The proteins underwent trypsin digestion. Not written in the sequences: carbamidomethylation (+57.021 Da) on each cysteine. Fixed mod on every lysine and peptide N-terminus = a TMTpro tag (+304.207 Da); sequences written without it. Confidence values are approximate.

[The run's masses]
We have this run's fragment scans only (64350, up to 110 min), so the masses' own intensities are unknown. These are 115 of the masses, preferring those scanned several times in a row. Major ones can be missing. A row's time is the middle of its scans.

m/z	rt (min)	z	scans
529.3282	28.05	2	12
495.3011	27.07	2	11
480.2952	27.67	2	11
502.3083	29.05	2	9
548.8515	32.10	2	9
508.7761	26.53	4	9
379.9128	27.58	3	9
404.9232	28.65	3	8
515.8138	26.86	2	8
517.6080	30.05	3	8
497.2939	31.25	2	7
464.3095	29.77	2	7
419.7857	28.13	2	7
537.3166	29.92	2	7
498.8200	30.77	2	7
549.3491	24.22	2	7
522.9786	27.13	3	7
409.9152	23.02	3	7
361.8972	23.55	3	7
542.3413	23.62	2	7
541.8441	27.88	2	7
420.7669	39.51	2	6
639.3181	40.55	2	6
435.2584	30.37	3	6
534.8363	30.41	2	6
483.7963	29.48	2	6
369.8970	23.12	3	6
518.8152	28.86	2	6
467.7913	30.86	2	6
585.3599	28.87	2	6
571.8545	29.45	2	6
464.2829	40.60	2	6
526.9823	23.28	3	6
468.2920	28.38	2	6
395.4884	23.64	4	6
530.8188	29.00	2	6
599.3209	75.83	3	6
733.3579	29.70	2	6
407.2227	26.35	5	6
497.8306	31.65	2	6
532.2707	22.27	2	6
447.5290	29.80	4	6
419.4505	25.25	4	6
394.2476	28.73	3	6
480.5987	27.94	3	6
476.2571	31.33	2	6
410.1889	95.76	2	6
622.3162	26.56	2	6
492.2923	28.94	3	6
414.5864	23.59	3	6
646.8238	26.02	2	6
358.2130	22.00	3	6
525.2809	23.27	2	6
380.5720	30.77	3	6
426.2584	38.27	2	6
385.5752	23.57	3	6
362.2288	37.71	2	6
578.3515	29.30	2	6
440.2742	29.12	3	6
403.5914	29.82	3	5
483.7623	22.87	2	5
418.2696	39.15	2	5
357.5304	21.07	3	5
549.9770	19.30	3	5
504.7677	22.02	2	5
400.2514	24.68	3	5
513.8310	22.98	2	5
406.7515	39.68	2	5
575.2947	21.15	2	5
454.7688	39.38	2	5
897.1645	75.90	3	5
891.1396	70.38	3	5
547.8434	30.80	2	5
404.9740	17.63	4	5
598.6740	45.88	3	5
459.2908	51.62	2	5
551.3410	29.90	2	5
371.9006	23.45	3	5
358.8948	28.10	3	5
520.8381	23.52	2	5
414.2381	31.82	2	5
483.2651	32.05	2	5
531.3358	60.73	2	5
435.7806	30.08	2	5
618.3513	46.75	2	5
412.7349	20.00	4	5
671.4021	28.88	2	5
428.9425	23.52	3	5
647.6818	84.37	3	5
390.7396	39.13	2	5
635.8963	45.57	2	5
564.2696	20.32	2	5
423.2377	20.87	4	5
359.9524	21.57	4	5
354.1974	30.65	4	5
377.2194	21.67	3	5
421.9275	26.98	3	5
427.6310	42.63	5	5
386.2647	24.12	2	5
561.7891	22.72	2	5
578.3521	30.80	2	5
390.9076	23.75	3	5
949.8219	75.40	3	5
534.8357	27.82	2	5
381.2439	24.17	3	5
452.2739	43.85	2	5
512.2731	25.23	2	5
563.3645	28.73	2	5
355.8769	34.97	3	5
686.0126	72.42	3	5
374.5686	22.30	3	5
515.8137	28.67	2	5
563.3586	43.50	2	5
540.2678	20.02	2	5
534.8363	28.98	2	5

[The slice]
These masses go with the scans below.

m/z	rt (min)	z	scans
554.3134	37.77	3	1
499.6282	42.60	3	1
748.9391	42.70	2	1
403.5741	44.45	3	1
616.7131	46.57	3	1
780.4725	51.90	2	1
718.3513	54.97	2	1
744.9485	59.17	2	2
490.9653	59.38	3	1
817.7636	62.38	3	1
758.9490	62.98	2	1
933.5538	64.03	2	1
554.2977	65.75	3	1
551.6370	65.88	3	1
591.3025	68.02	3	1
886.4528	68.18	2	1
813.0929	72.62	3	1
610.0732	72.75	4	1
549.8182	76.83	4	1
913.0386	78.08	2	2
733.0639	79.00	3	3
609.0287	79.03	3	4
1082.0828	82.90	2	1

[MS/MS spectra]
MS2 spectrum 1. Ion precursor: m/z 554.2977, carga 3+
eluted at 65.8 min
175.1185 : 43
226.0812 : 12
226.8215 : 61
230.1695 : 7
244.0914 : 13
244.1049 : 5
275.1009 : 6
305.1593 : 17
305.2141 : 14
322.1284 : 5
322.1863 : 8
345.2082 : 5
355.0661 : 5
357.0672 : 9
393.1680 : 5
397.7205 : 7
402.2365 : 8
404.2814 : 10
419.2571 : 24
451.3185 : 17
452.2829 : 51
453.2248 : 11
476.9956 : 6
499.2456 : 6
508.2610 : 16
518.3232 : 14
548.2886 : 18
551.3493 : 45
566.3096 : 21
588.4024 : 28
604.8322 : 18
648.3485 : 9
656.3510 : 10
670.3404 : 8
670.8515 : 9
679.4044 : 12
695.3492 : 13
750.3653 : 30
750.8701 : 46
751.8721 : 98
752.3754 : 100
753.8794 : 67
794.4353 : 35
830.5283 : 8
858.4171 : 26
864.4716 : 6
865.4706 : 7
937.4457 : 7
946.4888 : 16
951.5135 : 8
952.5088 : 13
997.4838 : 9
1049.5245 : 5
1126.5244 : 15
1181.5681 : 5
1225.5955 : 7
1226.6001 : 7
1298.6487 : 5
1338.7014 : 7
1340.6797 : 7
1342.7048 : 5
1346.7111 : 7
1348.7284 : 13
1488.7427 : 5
Fragment ions: {"y1": 175.1185, "y2": 322.1863, "y3": 453.2248, "y4": 566.3096, "y5": 695.3492, "y6": 858.4171, "b1": 419.2571, "b2": 518.3232, "b4^2": 402.2365, "b6^2": 548.2886, "b7^2": 604.8322, "y2-NH3": 305.1593, "y7-NH3": 997.4838, "y7-NH3^2": 499.2456, "y8-NH3": 1126.5244, "y9-NH3": 1225.5955, "whole tag": 305.2141, "y9-NH3 iso1": 1226.6001}
Match: NVERYELMFR (99%)

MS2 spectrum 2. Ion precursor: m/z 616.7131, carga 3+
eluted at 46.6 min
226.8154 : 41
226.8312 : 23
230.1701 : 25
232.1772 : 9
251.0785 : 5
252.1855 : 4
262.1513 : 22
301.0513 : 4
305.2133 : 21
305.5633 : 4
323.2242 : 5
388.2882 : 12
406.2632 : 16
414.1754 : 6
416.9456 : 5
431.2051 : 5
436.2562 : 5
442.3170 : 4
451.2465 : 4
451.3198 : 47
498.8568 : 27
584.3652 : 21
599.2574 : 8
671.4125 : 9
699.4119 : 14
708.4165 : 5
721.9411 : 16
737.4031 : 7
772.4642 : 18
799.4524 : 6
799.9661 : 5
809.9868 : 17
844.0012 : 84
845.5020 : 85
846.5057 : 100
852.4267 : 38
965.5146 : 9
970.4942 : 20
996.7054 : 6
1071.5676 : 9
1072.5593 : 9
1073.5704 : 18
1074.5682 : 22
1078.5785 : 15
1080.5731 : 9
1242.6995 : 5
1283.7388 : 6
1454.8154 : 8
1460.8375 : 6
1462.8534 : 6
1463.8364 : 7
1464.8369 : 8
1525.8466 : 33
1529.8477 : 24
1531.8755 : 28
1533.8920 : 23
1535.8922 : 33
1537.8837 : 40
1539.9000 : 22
Fragment ions: {"y1": 451.3198, "y2^2": 442.3170, "y3": 996.7054, "y3^2": 498.8568, "y6^2": 671.4125, "y7^2": 721.9411, "b1": 406.2632, "b4": 737.4031, "b5": 852.4267, "b6": 965.5146, "b7^2": 699.4119, "whole tag": 305.2133}
Match: TTTEDLKK (99%)

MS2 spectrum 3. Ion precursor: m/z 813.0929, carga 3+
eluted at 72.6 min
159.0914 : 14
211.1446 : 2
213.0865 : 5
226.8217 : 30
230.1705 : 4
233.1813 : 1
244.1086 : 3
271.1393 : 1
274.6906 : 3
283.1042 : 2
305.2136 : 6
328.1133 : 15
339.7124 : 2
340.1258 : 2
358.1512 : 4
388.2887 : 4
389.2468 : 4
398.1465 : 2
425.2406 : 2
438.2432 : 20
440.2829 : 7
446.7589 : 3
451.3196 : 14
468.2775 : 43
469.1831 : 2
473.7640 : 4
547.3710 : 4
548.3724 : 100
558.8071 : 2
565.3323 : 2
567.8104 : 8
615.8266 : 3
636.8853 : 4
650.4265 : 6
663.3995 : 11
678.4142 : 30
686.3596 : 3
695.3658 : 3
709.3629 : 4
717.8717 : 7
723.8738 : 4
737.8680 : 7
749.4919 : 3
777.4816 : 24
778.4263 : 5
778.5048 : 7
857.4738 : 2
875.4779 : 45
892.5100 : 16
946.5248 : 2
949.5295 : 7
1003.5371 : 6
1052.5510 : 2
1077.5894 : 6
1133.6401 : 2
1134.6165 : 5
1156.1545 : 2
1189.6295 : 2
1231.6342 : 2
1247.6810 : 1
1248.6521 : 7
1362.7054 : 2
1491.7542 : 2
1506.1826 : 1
Fragment ions: {"y1": 451.3196, "y2": 548.3724, "y2^2": 274.6906, "y3": 663.3995, "y4": 778.4263, "y5": 875.4779, "y5^2": 438.2432, "y6": 946.5248, "y6^2": 473.7640, "y7": 1003.5371, "b1": 468.2775, "b2": 565.3323, "b3": 678.4142, "b4": 777.4816, "b5": 892.5100, "b6": 949.5295, "b7": 1077.5894, "b8": 1134.6165, "b9": 1248.6521, "b11": 1491.7542, "y5-H2O": 857.4738, "b9-NH3": 1231.6342, "a1": 440.2829, "a4": 749.4919, "int. PL": 211.1446, "int. PD": 213.0865, "int. WG": 244.1086, "int. PDD": 328.1133, "int. GNW": 358.1512, "int. PLVD": 425.2406, "immonium W": 159.0914, "whole tag": 305.2136}
Match: YPLVDGQGNWGAPDDPK (99%)

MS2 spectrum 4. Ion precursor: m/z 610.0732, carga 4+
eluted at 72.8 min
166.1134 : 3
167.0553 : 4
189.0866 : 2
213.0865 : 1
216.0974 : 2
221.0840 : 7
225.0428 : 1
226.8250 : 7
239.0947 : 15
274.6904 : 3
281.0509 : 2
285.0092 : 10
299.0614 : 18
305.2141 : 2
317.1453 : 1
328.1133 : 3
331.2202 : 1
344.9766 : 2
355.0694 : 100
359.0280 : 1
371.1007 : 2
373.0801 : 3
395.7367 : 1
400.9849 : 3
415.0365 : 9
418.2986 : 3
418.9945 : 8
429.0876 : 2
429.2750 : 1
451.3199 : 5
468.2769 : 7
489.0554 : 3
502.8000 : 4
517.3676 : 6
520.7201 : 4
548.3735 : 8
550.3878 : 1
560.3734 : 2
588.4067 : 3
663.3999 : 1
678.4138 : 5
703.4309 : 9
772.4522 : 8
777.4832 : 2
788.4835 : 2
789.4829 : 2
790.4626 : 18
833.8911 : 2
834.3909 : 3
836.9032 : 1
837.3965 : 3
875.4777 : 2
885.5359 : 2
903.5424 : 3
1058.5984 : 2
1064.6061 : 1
Same neutral mass as scan 3, in a different charge state and at about the same time. The peaks in common include that scan's b1, b3, b4, y1, y2, y2^2, y3 and y5.
Fragment ions: {"y1": 451.3199, "y2": 548.3735, "y2^2": 274.6904, "y3": 663.3999, "y5": 875.4777, "b1": 468.2769, "b3": 678.4138, "b4": 777.4832, "whole tag": 305.2141}
Match: YPLVDGQGNWGAPDDPK (90%)

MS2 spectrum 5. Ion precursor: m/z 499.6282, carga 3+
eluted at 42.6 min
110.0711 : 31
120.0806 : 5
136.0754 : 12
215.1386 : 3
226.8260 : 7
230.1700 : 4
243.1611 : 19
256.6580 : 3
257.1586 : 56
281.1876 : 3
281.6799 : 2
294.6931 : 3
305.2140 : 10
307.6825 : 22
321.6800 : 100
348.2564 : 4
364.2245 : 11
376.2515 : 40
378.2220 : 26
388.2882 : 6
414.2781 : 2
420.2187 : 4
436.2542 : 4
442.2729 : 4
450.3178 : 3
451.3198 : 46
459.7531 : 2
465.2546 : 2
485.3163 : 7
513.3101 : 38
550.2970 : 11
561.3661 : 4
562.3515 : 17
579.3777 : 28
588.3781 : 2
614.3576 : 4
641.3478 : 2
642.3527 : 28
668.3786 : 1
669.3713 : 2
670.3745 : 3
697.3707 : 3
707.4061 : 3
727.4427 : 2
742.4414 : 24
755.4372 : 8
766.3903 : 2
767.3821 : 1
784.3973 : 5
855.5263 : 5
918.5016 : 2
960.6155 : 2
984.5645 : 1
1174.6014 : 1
Fragment ions: {"y1": 451.3198, "y2": 579.3777, "y3": 742.4414, "y4": 855.5263, "y5": 984.5645, "b1": 376.2515, "b2": 513.3101, "b2^2": 257.1586, "b3": 642.3527, "b3^2": 321.6800, "b4": 755.4372, "b4^2": 378.2220, "b5": 918.5016, "b5^2": 459.7531, "y2-H2O": 561.3661, "y2-NH3": 562.3515, "y2-NH3^2": 281.6799, "a1": 348.2564, "a2": 485.3163, "a3": 614.3576, "a4": 727.4427, "immonium H": 110.0711, "immonium Y": 136.0754, "whole tag": 305.2140}
Match: AHELYQK (99%)

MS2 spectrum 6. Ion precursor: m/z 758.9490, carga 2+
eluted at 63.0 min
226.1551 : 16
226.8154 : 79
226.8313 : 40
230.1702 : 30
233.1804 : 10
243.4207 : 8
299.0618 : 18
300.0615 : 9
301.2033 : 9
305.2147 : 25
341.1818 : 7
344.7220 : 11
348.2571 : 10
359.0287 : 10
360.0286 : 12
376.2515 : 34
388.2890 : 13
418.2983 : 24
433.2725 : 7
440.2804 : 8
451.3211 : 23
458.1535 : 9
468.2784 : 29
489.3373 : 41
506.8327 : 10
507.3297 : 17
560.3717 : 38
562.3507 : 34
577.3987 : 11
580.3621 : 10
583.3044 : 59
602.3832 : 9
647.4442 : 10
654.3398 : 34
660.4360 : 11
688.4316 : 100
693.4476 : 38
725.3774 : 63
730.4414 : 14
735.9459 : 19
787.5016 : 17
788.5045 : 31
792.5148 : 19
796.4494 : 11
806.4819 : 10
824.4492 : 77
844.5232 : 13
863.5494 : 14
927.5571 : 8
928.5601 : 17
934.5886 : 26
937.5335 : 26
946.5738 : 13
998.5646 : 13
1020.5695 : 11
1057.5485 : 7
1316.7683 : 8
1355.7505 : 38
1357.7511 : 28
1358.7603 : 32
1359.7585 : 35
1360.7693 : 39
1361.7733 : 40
Fragment ions: {"y1": 451.3211, "y2": 580.3621, "y3": 693.4476, "y4": 792.5148, "y5": 863.5494, "y6": 934.5886, "b1": 468.2784, "b2": 583.3044, "b3": 654.3398, "b4": 725.3774, "b5": 824.4492, "b6": 937.5335, "y2-H2O": 562.3507, "a1": 440.2804, "a5": 796.4494, "whole tag": 305.2147}
Match: YDAAVIT(fo)K (90%)

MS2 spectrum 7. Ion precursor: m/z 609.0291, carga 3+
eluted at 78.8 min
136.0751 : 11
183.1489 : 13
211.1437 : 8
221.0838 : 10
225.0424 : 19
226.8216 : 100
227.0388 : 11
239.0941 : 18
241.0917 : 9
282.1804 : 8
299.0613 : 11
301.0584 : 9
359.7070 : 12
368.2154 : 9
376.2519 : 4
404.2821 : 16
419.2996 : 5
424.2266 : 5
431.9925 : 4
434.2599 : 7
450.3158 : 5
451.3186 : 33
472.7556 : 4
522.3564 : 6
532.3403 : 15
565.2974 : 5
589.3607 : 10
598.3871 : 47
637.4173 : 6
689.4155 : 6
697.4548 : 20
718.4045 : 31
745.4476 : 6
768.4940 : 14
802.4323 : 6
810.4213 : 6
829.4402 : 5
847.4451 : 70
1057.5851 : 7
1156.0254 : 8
Fragment ions: {"y1": 451.3186, "y2": 598.3871, "y3": 697.4548, "y4": 768.4940, "b1": 404.2821, "b2": 532.3403, "b3": 589.3607, "b4": 718.4045, "b5": 847.4451, "b7": 1057.5851, "b5-H2O": 829.4402, "int. PL-CO": 183.1489, "int. PL": 211.1437, "int. PLA": 282.1804}
Match: VQGEEPLAVFK (99%)

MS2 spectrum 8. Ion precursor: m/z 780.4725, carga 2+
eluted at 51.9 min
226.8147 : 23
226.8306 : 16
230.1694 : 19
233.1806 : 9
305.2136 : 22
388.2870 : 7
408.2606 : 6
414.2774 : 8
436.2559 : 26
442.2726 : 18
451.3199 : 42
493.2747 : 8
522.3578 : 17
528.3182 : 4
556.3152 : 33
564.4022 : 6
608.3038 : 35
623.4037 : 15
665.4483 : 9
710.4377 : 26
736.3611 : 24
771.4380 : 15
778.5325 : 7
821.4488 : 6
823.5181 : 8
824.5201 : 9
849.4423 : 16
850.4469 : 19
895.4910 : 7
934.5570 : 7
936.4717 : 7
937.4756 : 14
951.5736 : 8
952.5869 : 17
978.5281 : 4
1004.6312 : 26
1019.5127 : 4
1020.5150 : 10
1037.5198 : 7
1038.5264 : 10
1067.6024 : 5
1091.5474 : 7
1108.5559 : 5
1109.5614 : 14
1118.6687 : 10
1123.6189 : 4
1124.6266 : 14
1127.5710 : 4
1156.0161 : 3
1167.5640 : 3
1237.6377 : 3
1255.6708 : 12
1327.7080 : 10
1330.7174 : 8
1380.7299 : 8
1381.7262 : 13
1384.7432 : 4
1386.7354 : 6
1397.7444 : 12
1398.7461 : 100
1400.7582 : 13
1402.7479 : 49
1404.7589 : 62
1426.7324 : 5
Fragment ions: {"y1": 451.3199, "y2": 564.4022, "y3": 665.4483, "y4": 778.5325, "y6": 1004.6312, "y7": 1118.6687, "b1": 442.2726, "b2": 556.3152, "b5": 895.4910, "b6-H2O": 978.5281, "a1": 414.2774, "a2": 528.3182, "whole tag": 305.2136}
Match: HNPELTLK (99%)
Probably mixed in: MGDQLSTAK (2+, m/z 779.94): b2 493.2747, y2 522.3578, b3 608.3038, y3 623.4037, y4 710.4377, b4 736.3611, y5 823.5181, b5 849.4423, b6 936.4717, y6 951.5736, b7 1037.5198, b8 1108.5559, y8 1123.6189

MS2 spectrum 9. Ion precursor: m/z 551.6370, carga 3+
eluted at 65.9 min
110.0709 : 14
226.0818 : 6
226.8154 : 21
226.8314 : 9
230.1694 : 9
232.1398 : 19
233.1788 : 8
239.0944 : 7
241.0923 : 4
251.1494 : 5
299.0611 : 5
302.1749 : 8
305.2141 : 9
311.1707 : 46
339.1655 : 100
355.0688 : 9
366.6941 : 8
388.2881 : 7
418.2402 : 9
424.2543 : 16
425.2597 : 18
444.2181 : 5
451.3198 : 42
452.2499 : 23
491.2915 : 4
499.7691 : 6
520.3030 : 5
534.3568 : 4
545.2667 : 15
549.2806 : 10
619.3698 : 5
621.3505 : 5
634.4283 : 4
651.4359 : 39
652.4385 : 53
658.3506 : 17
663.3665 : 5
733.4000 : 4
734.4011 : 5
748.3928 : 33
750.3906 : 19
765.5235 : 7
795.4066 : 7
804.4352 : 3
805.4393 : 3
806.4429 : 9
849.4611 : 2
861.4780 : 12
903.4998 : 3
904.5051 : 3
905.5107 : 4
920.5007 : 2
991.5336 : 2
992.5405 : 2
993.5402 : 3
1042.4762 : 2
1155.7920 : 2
Fragment ions: {"y4": 418.2402, "y5": 549.2806, "y7": 733.4000, "y8": 804.4352, "y9": 903.4998, "y9^2": 452.2499, "b2": 520.3030, "b3": 621.3505, "b4": 750.3906, "b5": 849.4611, "b6": 920.5007, "b7": 991.5336, "whole tag": 305.2141, "y8 iso1": 805.4393, "y9 iso1": 904.5051, "b7 iso1": 992.5405}
Match: SQTEVAAIMGVSR (90%)
Probably mixed in: WAADIHITPDGR (3+, m/z 552.63): y2 232.1398, y4 444.2181, y5 545.2667, y6 658.3506, b4 748.3928, y7 795.4066, b5 861.4780

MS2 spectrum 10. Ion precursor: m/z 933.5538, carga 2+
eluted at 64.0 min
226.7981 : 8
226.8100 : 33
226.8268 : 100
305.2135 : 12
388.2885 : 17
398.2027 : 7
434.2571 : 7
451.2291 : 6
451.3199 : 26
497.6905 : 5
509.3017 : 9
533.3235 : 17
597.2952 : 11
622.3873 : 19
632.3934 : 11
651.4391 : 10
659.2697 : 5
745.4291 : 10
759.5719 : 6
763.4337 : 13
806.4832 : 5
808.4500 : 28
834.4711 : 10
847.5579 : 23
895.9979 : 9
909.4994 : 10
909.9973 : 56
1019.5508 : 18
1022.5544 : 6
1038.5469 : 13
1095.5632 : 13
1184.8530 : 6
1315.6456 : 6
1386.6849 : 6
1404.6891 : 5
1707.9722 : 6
Fragment ions: {"y1": 451.3199, "y3": 651.4391, "y5": 847.5579, "b1": 434.2571, "b2": 533.3235, "b3": 632.3934, "b4": 763.4337, "b5": 834.4711, "b7": 1019.5508, "b4-H2O": 745.4291, "whole tag": 305.2135}
Match: EVVMAGQPVTVK (99%)

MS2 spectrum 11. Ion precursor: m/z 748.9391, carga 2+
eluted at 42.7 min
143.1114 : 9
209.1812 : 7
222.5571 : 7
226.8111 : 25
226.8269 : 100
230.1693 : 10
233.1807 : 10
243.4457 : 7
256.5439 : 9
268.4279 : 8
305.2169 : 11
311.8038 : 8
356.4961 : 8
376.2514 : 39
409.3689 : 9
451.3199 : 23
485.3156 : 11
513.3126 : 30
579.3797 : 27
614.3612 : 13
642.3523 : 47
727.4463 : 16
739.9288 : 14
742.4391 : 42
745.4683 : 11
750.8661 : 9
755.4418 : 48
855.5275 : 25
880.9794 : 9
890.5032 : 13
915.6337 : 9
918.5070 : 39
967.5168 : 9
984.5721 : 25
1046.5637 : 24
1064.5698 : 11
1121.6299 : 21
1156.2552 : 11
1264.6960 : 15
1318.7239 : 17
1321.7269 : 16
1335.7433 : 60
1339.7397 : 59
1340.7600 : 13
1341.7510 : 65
The same neutral mass as scan 5, in a different charge state and at about the same time. The peaks in common include scan 5's b3, b4, b5, y1, y2, y3, y4 and y5.
Fragment ions: {"y1": 451.3199, "y2": 579.3797, "y3": 742.4391, "y4": 855.5275, "y5": 984.5721, "y6": 1121.6299, "b1": 376.2514, "b2": 513.3126, "b3": 642.3523, "b4": 755.4418, "b5": 918.5070, "b6": 1046.5637, "a2": 485.3156, "a3": 614.3612, "a4": 727.4463, "a5": 890.5032, "prec-H2O^2": 739.9288, "whole tag": 305.2169}
Match: AHELYQK (99%)

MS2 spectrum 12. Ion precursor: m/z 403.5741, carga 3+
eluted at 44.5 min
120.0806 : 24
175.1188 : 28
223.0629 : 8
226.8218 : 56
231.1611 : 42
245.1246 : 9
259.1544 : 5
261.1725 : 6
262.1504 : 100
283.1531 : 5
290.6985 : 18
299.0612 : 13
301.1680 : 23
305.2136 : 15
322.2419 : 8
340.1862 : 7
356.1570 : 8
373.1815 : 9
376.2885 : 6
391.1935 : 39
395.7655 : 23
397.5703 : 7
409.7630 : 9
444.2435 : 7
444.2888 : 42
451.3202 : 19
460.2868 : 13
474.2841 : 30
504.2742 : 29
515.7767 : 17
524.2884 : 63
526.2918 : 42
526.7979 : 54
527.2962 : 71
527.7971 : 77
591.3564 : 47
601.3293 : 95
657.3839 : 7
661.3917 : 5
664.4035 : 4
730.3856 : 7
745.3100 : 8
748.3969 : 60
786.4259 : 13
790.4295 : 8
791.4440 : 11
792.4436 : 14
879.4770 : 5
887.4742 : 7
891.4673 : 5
Fragment ions: {"y1": 175.1188, "y2": 262.1504, "y3": 391.1935, "y4": 504.2742, "y5": 601.3293, "y5^2": 301.1680, "y6": 748.3969, "b1^2": 231.1611, "b4^2": 409.7630, "b5^2": 474.2841, "y2-NH3": 245.1246, "y3-H2O": 373.1815, "y6-H2O": 730.3856, "b2-NH3": 591.3564, "prec-H2O^3": 397.5703, "int. PIE": 340.1862, "immonium F": 120.0806, "whole tag": 305.2136}
Match: RFPIESR (99%)

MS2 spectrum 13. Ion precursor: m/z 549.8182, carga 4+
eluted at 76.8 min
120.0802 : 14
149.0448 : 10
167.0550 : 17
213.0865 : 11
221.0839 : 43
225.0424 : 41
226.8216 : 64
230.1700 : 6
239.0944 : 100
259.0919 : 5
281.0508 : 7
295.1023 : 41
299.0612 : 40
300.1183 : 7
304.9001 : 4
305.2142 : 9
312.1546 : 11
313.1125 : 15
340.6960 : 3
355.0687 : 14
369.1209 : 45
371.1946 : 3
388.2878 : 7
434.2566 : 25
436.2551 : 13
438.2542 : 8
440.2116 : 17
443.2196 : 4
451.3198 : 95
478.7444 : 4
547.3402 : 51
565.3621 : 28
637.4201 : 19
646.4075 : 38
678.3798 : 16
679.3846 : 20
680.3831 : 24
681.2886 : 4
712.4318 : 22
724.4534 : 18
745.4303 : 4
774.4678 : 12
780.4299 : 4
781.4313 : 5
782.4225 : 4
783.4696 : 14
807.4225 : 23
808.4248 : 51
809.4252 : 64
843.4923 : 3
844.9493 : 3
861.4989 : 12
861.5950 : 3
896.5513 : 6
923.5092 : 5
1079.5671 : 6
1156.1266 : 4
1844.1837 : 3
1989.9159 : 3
Fragment ions: {"y1": 451.3198, "y2": 565.3621, "y3": 712.4318, "y4": 783.4696, "y5": 896.5513, "b1": 434.2566, "b2": 547.3402, "b3": 646.4075, "b4": 774.4678, "b5": 861.4989, "b5-H2O": 843.4923, "int. SPD": 300.1183, "int. PDV": 312.1546, "int. PDVQ": 440.2116, "immonium F": 120.0802, "whole tag": 305.2142}
Match: ELVQSPDVQIAFNK (99%)

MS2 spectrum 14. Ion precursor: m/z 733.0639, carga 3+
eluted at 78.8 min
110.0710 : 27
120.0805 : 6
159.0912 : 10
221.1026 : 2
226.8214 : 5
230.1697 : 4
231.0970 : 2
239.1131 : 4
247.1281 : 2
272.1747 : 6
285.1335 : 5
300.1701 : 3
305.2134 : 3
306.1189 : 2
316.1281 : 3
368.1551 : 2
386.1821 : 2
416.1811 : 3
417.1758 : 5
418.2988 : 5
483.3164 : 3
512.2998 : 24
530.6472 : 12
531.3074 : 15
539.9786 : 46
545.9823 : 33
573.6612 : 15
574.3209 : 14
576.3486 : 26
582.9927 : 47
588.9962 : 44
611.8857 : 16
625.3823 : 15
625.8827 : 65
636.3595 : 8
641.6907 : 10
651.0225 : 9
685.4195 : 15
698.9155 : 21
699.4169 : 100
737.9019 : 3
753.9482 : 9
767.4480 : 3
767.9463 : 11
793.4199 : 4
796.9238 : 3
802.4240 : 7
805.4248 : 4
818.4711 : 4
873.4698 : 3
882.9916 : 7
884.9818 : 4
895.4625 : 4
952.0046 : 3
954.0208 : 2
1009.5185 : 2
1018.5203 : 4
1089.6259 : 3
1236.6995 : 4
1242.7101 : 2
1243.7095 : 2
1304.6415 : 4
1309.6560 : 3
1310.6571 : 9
Fragment ions: {"y2": 247.1281, "b1": 418.2988, "b3^2": 483.3164, "b5^2": 576.3486, "b6^2": 625.8827, "b7^2": 699.4169, "b8^2": 767.9463, "b9^2": 818.4711, "b10^2": 882.9916, "int. HTE": 368.1551, "int. FHT": 386.1821, "int. TEW": 417.1758, "immonium H": 110.0710, "immonium F": 120.0805, "immonium W": 159.0912, "whole tag": 305.2134}
Match: IDKEGVFHTEWLD (99%)

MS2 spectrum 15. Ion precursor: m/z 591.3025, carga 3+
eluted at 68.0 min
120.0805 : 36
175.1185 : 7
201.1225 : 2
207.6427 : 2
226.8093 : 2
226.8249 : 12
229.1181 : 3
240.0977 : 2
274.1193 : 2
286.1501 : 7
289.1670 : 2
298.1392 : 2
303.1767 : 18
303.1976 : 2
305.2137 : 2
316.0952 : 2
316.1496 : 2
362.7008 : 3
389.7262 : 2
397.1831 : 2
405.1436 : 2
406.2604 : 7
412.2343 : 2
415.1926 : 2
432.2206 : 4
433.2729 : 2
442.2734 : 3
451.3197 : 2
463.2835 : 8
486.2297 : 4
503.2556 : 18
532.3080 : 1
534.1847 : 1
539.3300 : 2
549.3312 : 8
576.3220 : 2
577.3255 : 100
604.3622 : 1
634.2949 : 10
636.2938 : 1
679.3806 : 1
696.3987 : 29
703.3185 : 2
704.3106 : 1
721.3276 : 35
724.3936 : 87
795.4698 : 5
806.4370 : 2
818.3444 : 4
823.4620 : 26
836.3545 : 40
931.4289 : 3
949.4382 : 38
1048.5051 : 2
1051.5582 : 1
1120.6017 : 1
Fragment ions: {"y1": 175.1185, "y2": 303.1767, "y3": 432.2206, "y4": 503.2556, "y5": 634.2949, "y6": 721.3276, "y7": 836.3545, "y8": 949.4382, "y9": 1048.5051, "b1": 406.2604, "b2": 463.2835, "b3": 577.3255, "b4": 724.3936, "b5": 823.4620, "y2-NH3": 286.1501, "y3-NH3": 415.1926, "y4-NH3": 486.2297, "y6-H2O": 703.3185, "y7-H2O": 818.3444, "y8-H2O": 931.4289, "b5-NH3": 806.4370, "b8-H2O": 1120.6017, "a3": 549.3312, "a4": 696.3987, "a5": 795.4698, "int. ID-CO": 201.1225, "int. ID": 229.1181, "int. IDS-H2O": 298.1392, "int. IDS": 316.1496, "int. DSMA": 405.1436, "immonium F": 120.0805, "whole tag": 305.2137}
Match: TGNFVIDSMAEQR (99%)

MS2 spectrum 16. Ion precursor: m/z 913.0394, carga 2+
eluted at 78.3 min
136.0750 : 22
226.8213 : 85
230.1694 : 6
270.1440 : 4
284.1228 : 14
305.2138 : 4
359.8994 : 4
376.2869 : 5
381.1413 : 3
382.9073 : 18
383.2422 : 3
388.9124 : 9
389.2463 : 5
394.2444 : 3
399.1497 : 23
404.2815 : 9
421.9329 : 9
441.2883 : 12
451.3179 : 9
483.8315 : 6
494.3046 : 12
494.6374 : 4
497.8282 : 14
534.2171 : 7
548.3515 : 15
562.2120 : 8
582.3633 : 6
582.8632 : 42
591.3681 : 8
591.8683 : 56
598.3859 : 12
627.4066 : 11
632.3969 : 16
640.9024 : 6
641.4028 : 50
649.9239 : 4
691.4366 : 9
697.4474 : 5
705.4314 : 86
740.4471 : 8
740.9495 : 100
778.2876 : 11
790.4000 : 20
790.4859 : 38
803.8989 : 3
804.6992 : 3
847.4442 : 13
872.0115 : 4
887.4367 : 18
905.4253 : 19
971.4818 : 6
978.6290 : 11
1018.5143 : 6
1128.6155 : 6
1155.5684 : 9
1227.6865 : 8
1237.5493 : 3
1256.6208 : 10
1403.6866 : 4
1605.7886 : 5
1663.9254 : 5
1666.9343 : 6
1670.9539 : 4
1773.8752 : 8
The same neutral mass as scan 7, in a different charge state. Shared peaks include that scan's b1, b5, y1, y2 and y3.
Fragment ions: {"y1": 451.3179, "y2": 598.3859, "y3": 697.4474, "y5^2": 441.2883, "y6": 978.6290, "b1": 404.2815, "b5": 847.4442, "b8": 1128.6155, "b9": 1227.6865, "a1": 376.2869, "whole tag": 305.2138}
Match: VQGEEPLAVFK (90%)
Probably mixed in: KGSITSVQAVYVPADDYTDPAPATTFTHLDATTNLDR (5+, m/z 912.87): y7 790.4000, y8 905.4253, y9 1018.5143, y10 1155.5684, y11 1256.6208, y12 1403.6866, y14 1605.7886, y16 1773.8752

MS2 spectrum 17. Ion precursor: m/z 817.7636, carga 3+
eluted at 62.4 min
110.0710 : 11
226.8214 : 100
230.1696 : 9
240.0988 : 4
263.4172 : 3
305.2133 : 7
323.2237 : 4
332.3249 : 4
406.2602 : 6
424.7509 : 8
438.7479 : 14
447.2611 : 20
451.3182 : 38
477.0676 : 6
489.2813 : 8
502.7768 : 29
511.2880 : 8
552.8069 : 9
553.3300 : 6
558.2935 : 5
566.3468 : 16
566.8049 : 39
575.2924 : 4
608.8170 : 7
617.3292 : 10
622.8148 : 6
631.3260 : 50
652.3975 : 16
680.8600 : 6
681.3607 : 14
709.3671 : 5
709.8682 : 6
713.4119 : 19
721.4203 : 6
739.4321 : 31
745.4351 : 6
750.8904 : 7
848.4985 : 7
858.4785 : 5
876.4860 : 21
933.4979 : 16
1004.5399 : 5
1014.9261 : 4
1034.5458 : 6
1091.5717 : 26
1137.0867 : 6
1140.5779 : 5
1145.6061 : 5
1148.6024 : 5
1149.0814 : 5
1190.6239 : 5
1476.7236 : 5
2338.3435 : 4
Fragment ions: {"y1": 451.3182, "y2": 566.3468, "y3": 713.4119, "y5": 933.4979, "y6": 1034.5458, "y7": 1091.5717, "y8": 1190.6239, "b1": 406.2602, "b2": 553.3300, "b3": 652.3975, "b4": 739.4321, "b5": 876.4860, "b5^2": 438.7479, "b6": 1004.5399, "b6^2": 502.7768, "b7^2": 566.8049, "b8^2": 631.3260, "b9^2": 680.8600, "b10^2": 709.3671, "b4-H2O": 721.4203, "b5-H2O": 858.4785, "b7-NH3^2": 558.2935, "b8-NH3^2": 622.8148, "b11-H2O^2": 750.8904, "immonium H": 110.0710, "whole tag": 305.2133, "b10^2 iso1": 709.8682}
Match: TFVSHQQEVGTGYFDK (70%); or TFVSHQQEVGTYGFDK (30%)

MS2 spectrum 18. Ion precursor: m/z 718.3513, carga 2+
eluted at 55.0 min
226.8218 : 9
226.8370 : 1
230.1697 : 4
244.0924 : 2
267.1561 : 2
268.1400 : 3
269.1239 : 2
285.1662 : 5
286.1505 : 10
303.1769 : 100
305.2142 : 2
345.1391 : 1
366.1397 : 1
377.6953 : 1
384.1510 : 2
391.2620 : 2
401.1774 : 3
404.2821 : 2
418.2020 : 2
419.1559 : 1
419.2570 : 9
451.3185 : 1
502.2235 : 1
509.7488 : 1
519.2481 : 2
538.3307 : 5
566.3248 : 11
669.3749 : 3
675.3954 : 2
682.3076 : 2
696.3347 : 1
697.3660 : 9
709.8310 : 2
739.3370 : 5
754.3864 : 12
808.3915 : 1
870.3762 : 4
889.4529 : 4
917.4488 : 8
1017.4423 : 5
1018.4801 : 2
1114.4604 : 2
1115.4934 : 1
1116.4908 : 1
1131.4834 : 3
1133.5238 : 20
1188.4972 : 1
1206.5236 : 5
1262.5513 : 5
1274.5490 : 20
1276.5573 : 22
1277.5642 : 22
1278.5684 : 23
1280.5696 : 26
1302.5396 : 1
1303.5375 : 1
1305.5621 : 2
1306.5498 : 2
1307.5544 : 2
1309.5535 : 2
Fragment ions: {"y2": 303.1769, "y3": 418.2020, "y4": 519.2481, "y5": 682.3076, "y6": 739.3370, "y7": 870.3762, "y8": 1017.4423, "b1": 419.2570, "b2": 566.3248, "b3": 697.3660, "b4": 754.3864, "b5": 917.4488, "b7": 1133.5238, "y2-H2O": 285.1662, "y2-NH3": 286.1505, "y3-NH3": 401.1774, "y4-NH3": 502.2235, "b7-NH3": 1116.4908, "a1": 391.2620, "a2": 538.3307, "a3": 669.3749, "a5": 889.4529, "prec-NH3^2": 709.8310, "int. DQ": 244.0924, "int. TDQ": 345.1391, "whole tag": 305.2142}
Match: NFMGYTDQR (99%)

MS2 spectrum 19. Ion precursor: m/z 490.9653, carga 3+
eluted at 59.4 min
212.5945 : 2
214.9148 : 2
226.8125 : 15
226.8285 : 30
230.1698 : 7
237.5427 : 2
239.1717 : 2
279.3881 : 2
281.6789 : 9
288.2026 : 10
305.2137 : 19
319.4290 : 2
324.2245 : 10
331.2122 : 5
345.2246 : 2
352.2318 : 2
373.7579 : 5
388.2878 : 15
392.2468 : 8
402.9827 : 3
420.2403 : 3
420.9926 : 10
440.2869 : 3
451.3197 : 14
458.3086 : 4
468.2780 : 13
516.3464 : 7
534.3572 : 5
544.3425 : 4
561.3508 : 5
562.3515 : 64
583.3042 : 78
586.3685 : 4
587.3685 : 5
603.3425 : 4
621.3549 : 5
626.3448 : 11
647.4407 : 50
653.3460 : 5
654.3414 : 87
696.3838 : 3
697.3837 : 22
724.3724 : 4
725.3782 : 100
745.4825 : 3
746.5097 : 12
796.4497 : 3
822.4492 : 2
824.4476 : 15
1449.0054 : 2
Compared with scan 6, the neutral mass is about 46.01 Da lighter. Recurring here: scan 6's b1, b2, b3, b4, b5 and y1. Moved by the same mass: scan 6's y2 to 534.3572, y3 to 647.4407, y4 to 746.5097.
Fragment ions: {"y1": 451.3197, "y2": 534.3572, "y3": 647.4407, "y3^2": 324.2245, "y4": 746.5097, "y4^2": 373.7579, "b1": 468.2780, "b2": 583.3042, "b3": 654.3414, "b4": 725.3782, "b5": 824.4476, "y2-H2O": 516.3464, "a1": 440.2869, "a3": 626.3448, "a4": 697.3837, "a5": 796.4497, "whole tag": 305.2137}
Match: YDAAVIT(-h2o)K (90%)

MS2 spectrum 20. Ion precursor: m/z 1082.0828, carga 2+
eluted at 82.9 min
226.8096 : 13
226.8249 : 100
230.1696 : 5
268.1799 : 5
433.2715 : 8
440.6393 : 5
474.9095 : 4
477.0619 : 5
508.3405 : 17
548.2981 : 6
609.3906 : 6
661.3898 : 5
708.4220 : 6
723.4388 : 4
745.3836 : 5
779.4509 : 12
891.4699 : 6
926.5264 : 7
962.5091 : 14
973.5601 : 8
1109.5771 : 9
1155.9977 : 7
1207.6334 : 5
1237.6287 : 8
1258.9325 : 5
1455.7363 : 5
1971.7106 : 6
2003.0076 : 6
Fragment ions: {"y2": 508.3405, "y4": 708.4220, "y5": 779.4509, "y6": 926.5264, "b1": 433.2715, "b2": 548.2981, "b3": 661.3898, "b5": 891.4699, "b6": 962.5091, "b7": 1109.5771, "b8": 1237.6287, "b10": 1455.7363}
Match: QDLTEAFQFAAEGK (99%)

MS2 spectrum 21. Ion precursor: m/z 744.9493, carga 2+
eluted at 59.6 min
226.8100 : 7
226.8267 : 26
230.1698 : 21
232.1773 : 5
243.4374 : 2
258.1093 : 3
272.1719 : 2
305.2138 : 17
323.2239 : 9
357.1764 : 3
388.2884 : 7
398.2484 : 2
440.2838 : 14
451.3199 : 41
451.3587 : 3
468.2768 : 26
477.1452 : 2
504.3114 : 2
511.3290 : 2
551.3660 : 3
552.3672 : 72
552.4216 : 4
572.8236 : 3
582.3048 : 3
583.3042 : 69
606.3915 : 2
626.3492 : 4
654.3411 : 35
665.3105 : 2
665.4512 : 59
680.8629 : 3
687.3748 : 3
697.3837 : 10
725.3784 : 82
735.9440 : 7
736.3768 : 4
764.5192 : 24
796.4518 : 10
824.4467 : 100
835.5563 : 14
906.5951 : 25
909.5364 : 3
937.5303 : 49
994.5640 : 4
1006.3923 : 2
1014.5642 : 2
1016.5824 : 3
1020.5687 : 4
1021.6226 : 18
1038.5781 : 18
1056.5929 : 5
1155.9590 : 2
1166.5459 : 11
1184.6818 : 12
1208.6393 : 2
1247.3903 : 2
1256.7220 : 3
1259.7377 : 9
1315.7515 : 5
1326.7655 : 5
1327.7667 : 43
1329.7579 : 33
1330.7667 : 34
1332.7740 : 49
Relative to scan 19, this peptide measures about 18.01 Da heavier. Shared peaks include that scan's b1, b2, b3, b4, b5 and y1. Moved by the same mass: that scan's y2 to 552.3672, y3 to 665.4512, y4 to 764.5192.
Fragment ions: {"y1": 451.3199, "y2": 552.3672, "y3": 665.4512, "y4": 764.5192, "y5": 835.5563, "y6": 906.5951, "y7": 1021.6226, "b1": 468.2768, "b2": 583.3042, "b3": 654.3411, "b4": 725.3784, "b5": 824.4467, "b6": 937.5303, "b7": 1038.5781, "b7-H2O": 1020.5687, "a1": 440.2838, "a3": 626.3492, "a4": 697.3837, "a5": 796.4518, "a6": 909.5364, "prec-H2O^2": 735.9440, "int. DAA": 258.1093, "int. DAAV": 357.1764, "whole tag": 305.2138}
Match: YDAAVITK (99%)

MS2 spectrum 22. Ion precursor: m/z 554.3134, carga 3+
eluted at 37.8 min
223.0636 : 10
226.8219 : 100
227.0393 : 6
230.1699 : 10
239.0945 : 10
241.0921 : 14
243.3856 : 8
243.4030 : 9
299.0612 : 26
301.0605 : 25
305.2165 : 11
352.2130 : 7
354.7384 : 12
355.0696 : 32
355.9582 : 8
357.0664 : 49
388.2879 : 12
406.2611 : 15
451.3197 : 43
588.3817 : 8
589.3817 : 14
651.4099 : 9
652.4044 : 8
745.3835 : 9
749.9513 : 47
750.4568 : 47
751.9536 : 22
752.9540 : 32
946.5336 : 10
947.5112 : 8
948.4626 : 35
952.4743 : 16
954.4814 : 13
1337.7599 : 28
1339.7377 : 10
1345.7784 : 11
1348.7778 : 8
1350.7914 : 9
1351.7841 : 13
Fragment ions: no ion series assigned
Match: no confident match

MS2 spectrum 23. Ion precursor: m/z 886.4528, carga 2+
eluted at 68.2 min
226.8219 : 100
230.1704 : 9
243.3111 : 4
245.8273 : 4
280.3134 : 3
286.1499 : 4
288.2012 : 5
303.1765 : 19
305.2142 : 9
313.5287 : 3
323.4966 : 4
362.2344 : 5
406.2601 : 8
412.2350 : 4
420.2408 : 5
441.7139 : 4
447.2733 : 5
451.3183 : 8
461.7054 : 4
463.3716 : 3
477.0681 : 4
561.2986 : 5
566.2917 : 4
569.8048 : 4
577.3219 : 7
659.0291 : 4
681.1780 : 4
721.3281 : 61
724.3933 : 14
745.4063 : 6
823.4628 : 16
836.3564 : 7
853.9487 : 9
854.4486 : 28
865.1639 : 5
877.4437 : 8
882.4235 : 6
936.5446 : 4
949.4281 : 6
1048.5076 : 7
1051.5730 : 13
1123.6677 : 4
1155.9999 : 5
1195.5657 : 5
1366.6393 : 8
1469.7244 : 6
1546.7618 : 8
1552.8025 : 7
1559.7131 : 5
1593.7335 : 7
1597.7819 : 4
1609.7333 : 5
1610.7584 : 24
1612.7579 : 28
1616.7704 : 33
Same neutral mass as scan 15, in a different charge state and at about the same time. Shared peaks include that scan's b1, b3, b4, b5, y2, y6, y7 and y9.
Fragment ions: {"y2": 303.1765, "y6": 721.3281, "y7": 836.3564, "y9": 1048.5076, "y10": 1195.5657, "y12": 1366.6393, "b1": 406.2601, "b3": 577.3219, "b4": 724.3933, "b5": 823.4628, "b6": 936.5446, "b7": 1051.5730, "b11": 1469.7244, "b12": 1597.7819, "y2-NH3": 286.1499, "prec-H2O^2": 877.4437, "whole tag": 305.2142}
Match: TGNFVIDSMAEQR (99%)

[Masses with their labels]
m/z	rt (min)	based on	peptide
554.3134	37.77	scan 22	no label
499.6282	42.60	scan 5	AHELYQK
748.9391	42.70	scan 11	AHELYQK
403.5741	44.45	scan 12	RFPIESR
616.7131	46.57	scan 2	TTTEDLKK
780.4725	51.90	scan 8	HNPELTLK
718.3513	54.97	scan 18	NFMGYTDQR
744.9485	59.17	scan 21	YDAAVITK
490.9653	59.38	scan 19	YDAAVIT(-h2o)K
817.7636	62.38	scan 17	TFVSHQQEVGTGYFDK (uncertain)
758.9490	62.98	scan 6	YDAAVIT(fo)K
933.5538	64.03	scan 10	EVVMAGQPVTVK
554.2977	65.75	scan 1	NVERYELMFR
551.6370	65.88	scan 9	SQTEVAAIMGVSR
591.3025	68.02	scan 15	TGNFVIDSMAEQR
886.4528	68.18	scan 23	TGNFVIDSMAEQR
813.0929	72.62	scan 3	YPLVDGQGNWGAPDDPK
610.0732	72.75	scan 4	YPLVDGQGNWGAPDDPK
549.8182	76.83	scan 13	ELVQSPDVQIAFNK
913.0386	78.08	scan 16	VQGEEPLAVFK
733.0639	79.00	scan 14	IDKEGVFHTEWLD
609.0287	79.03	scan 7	VQGEEPLAVFK
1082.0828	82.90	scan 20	QDLTEAFQFAAEGK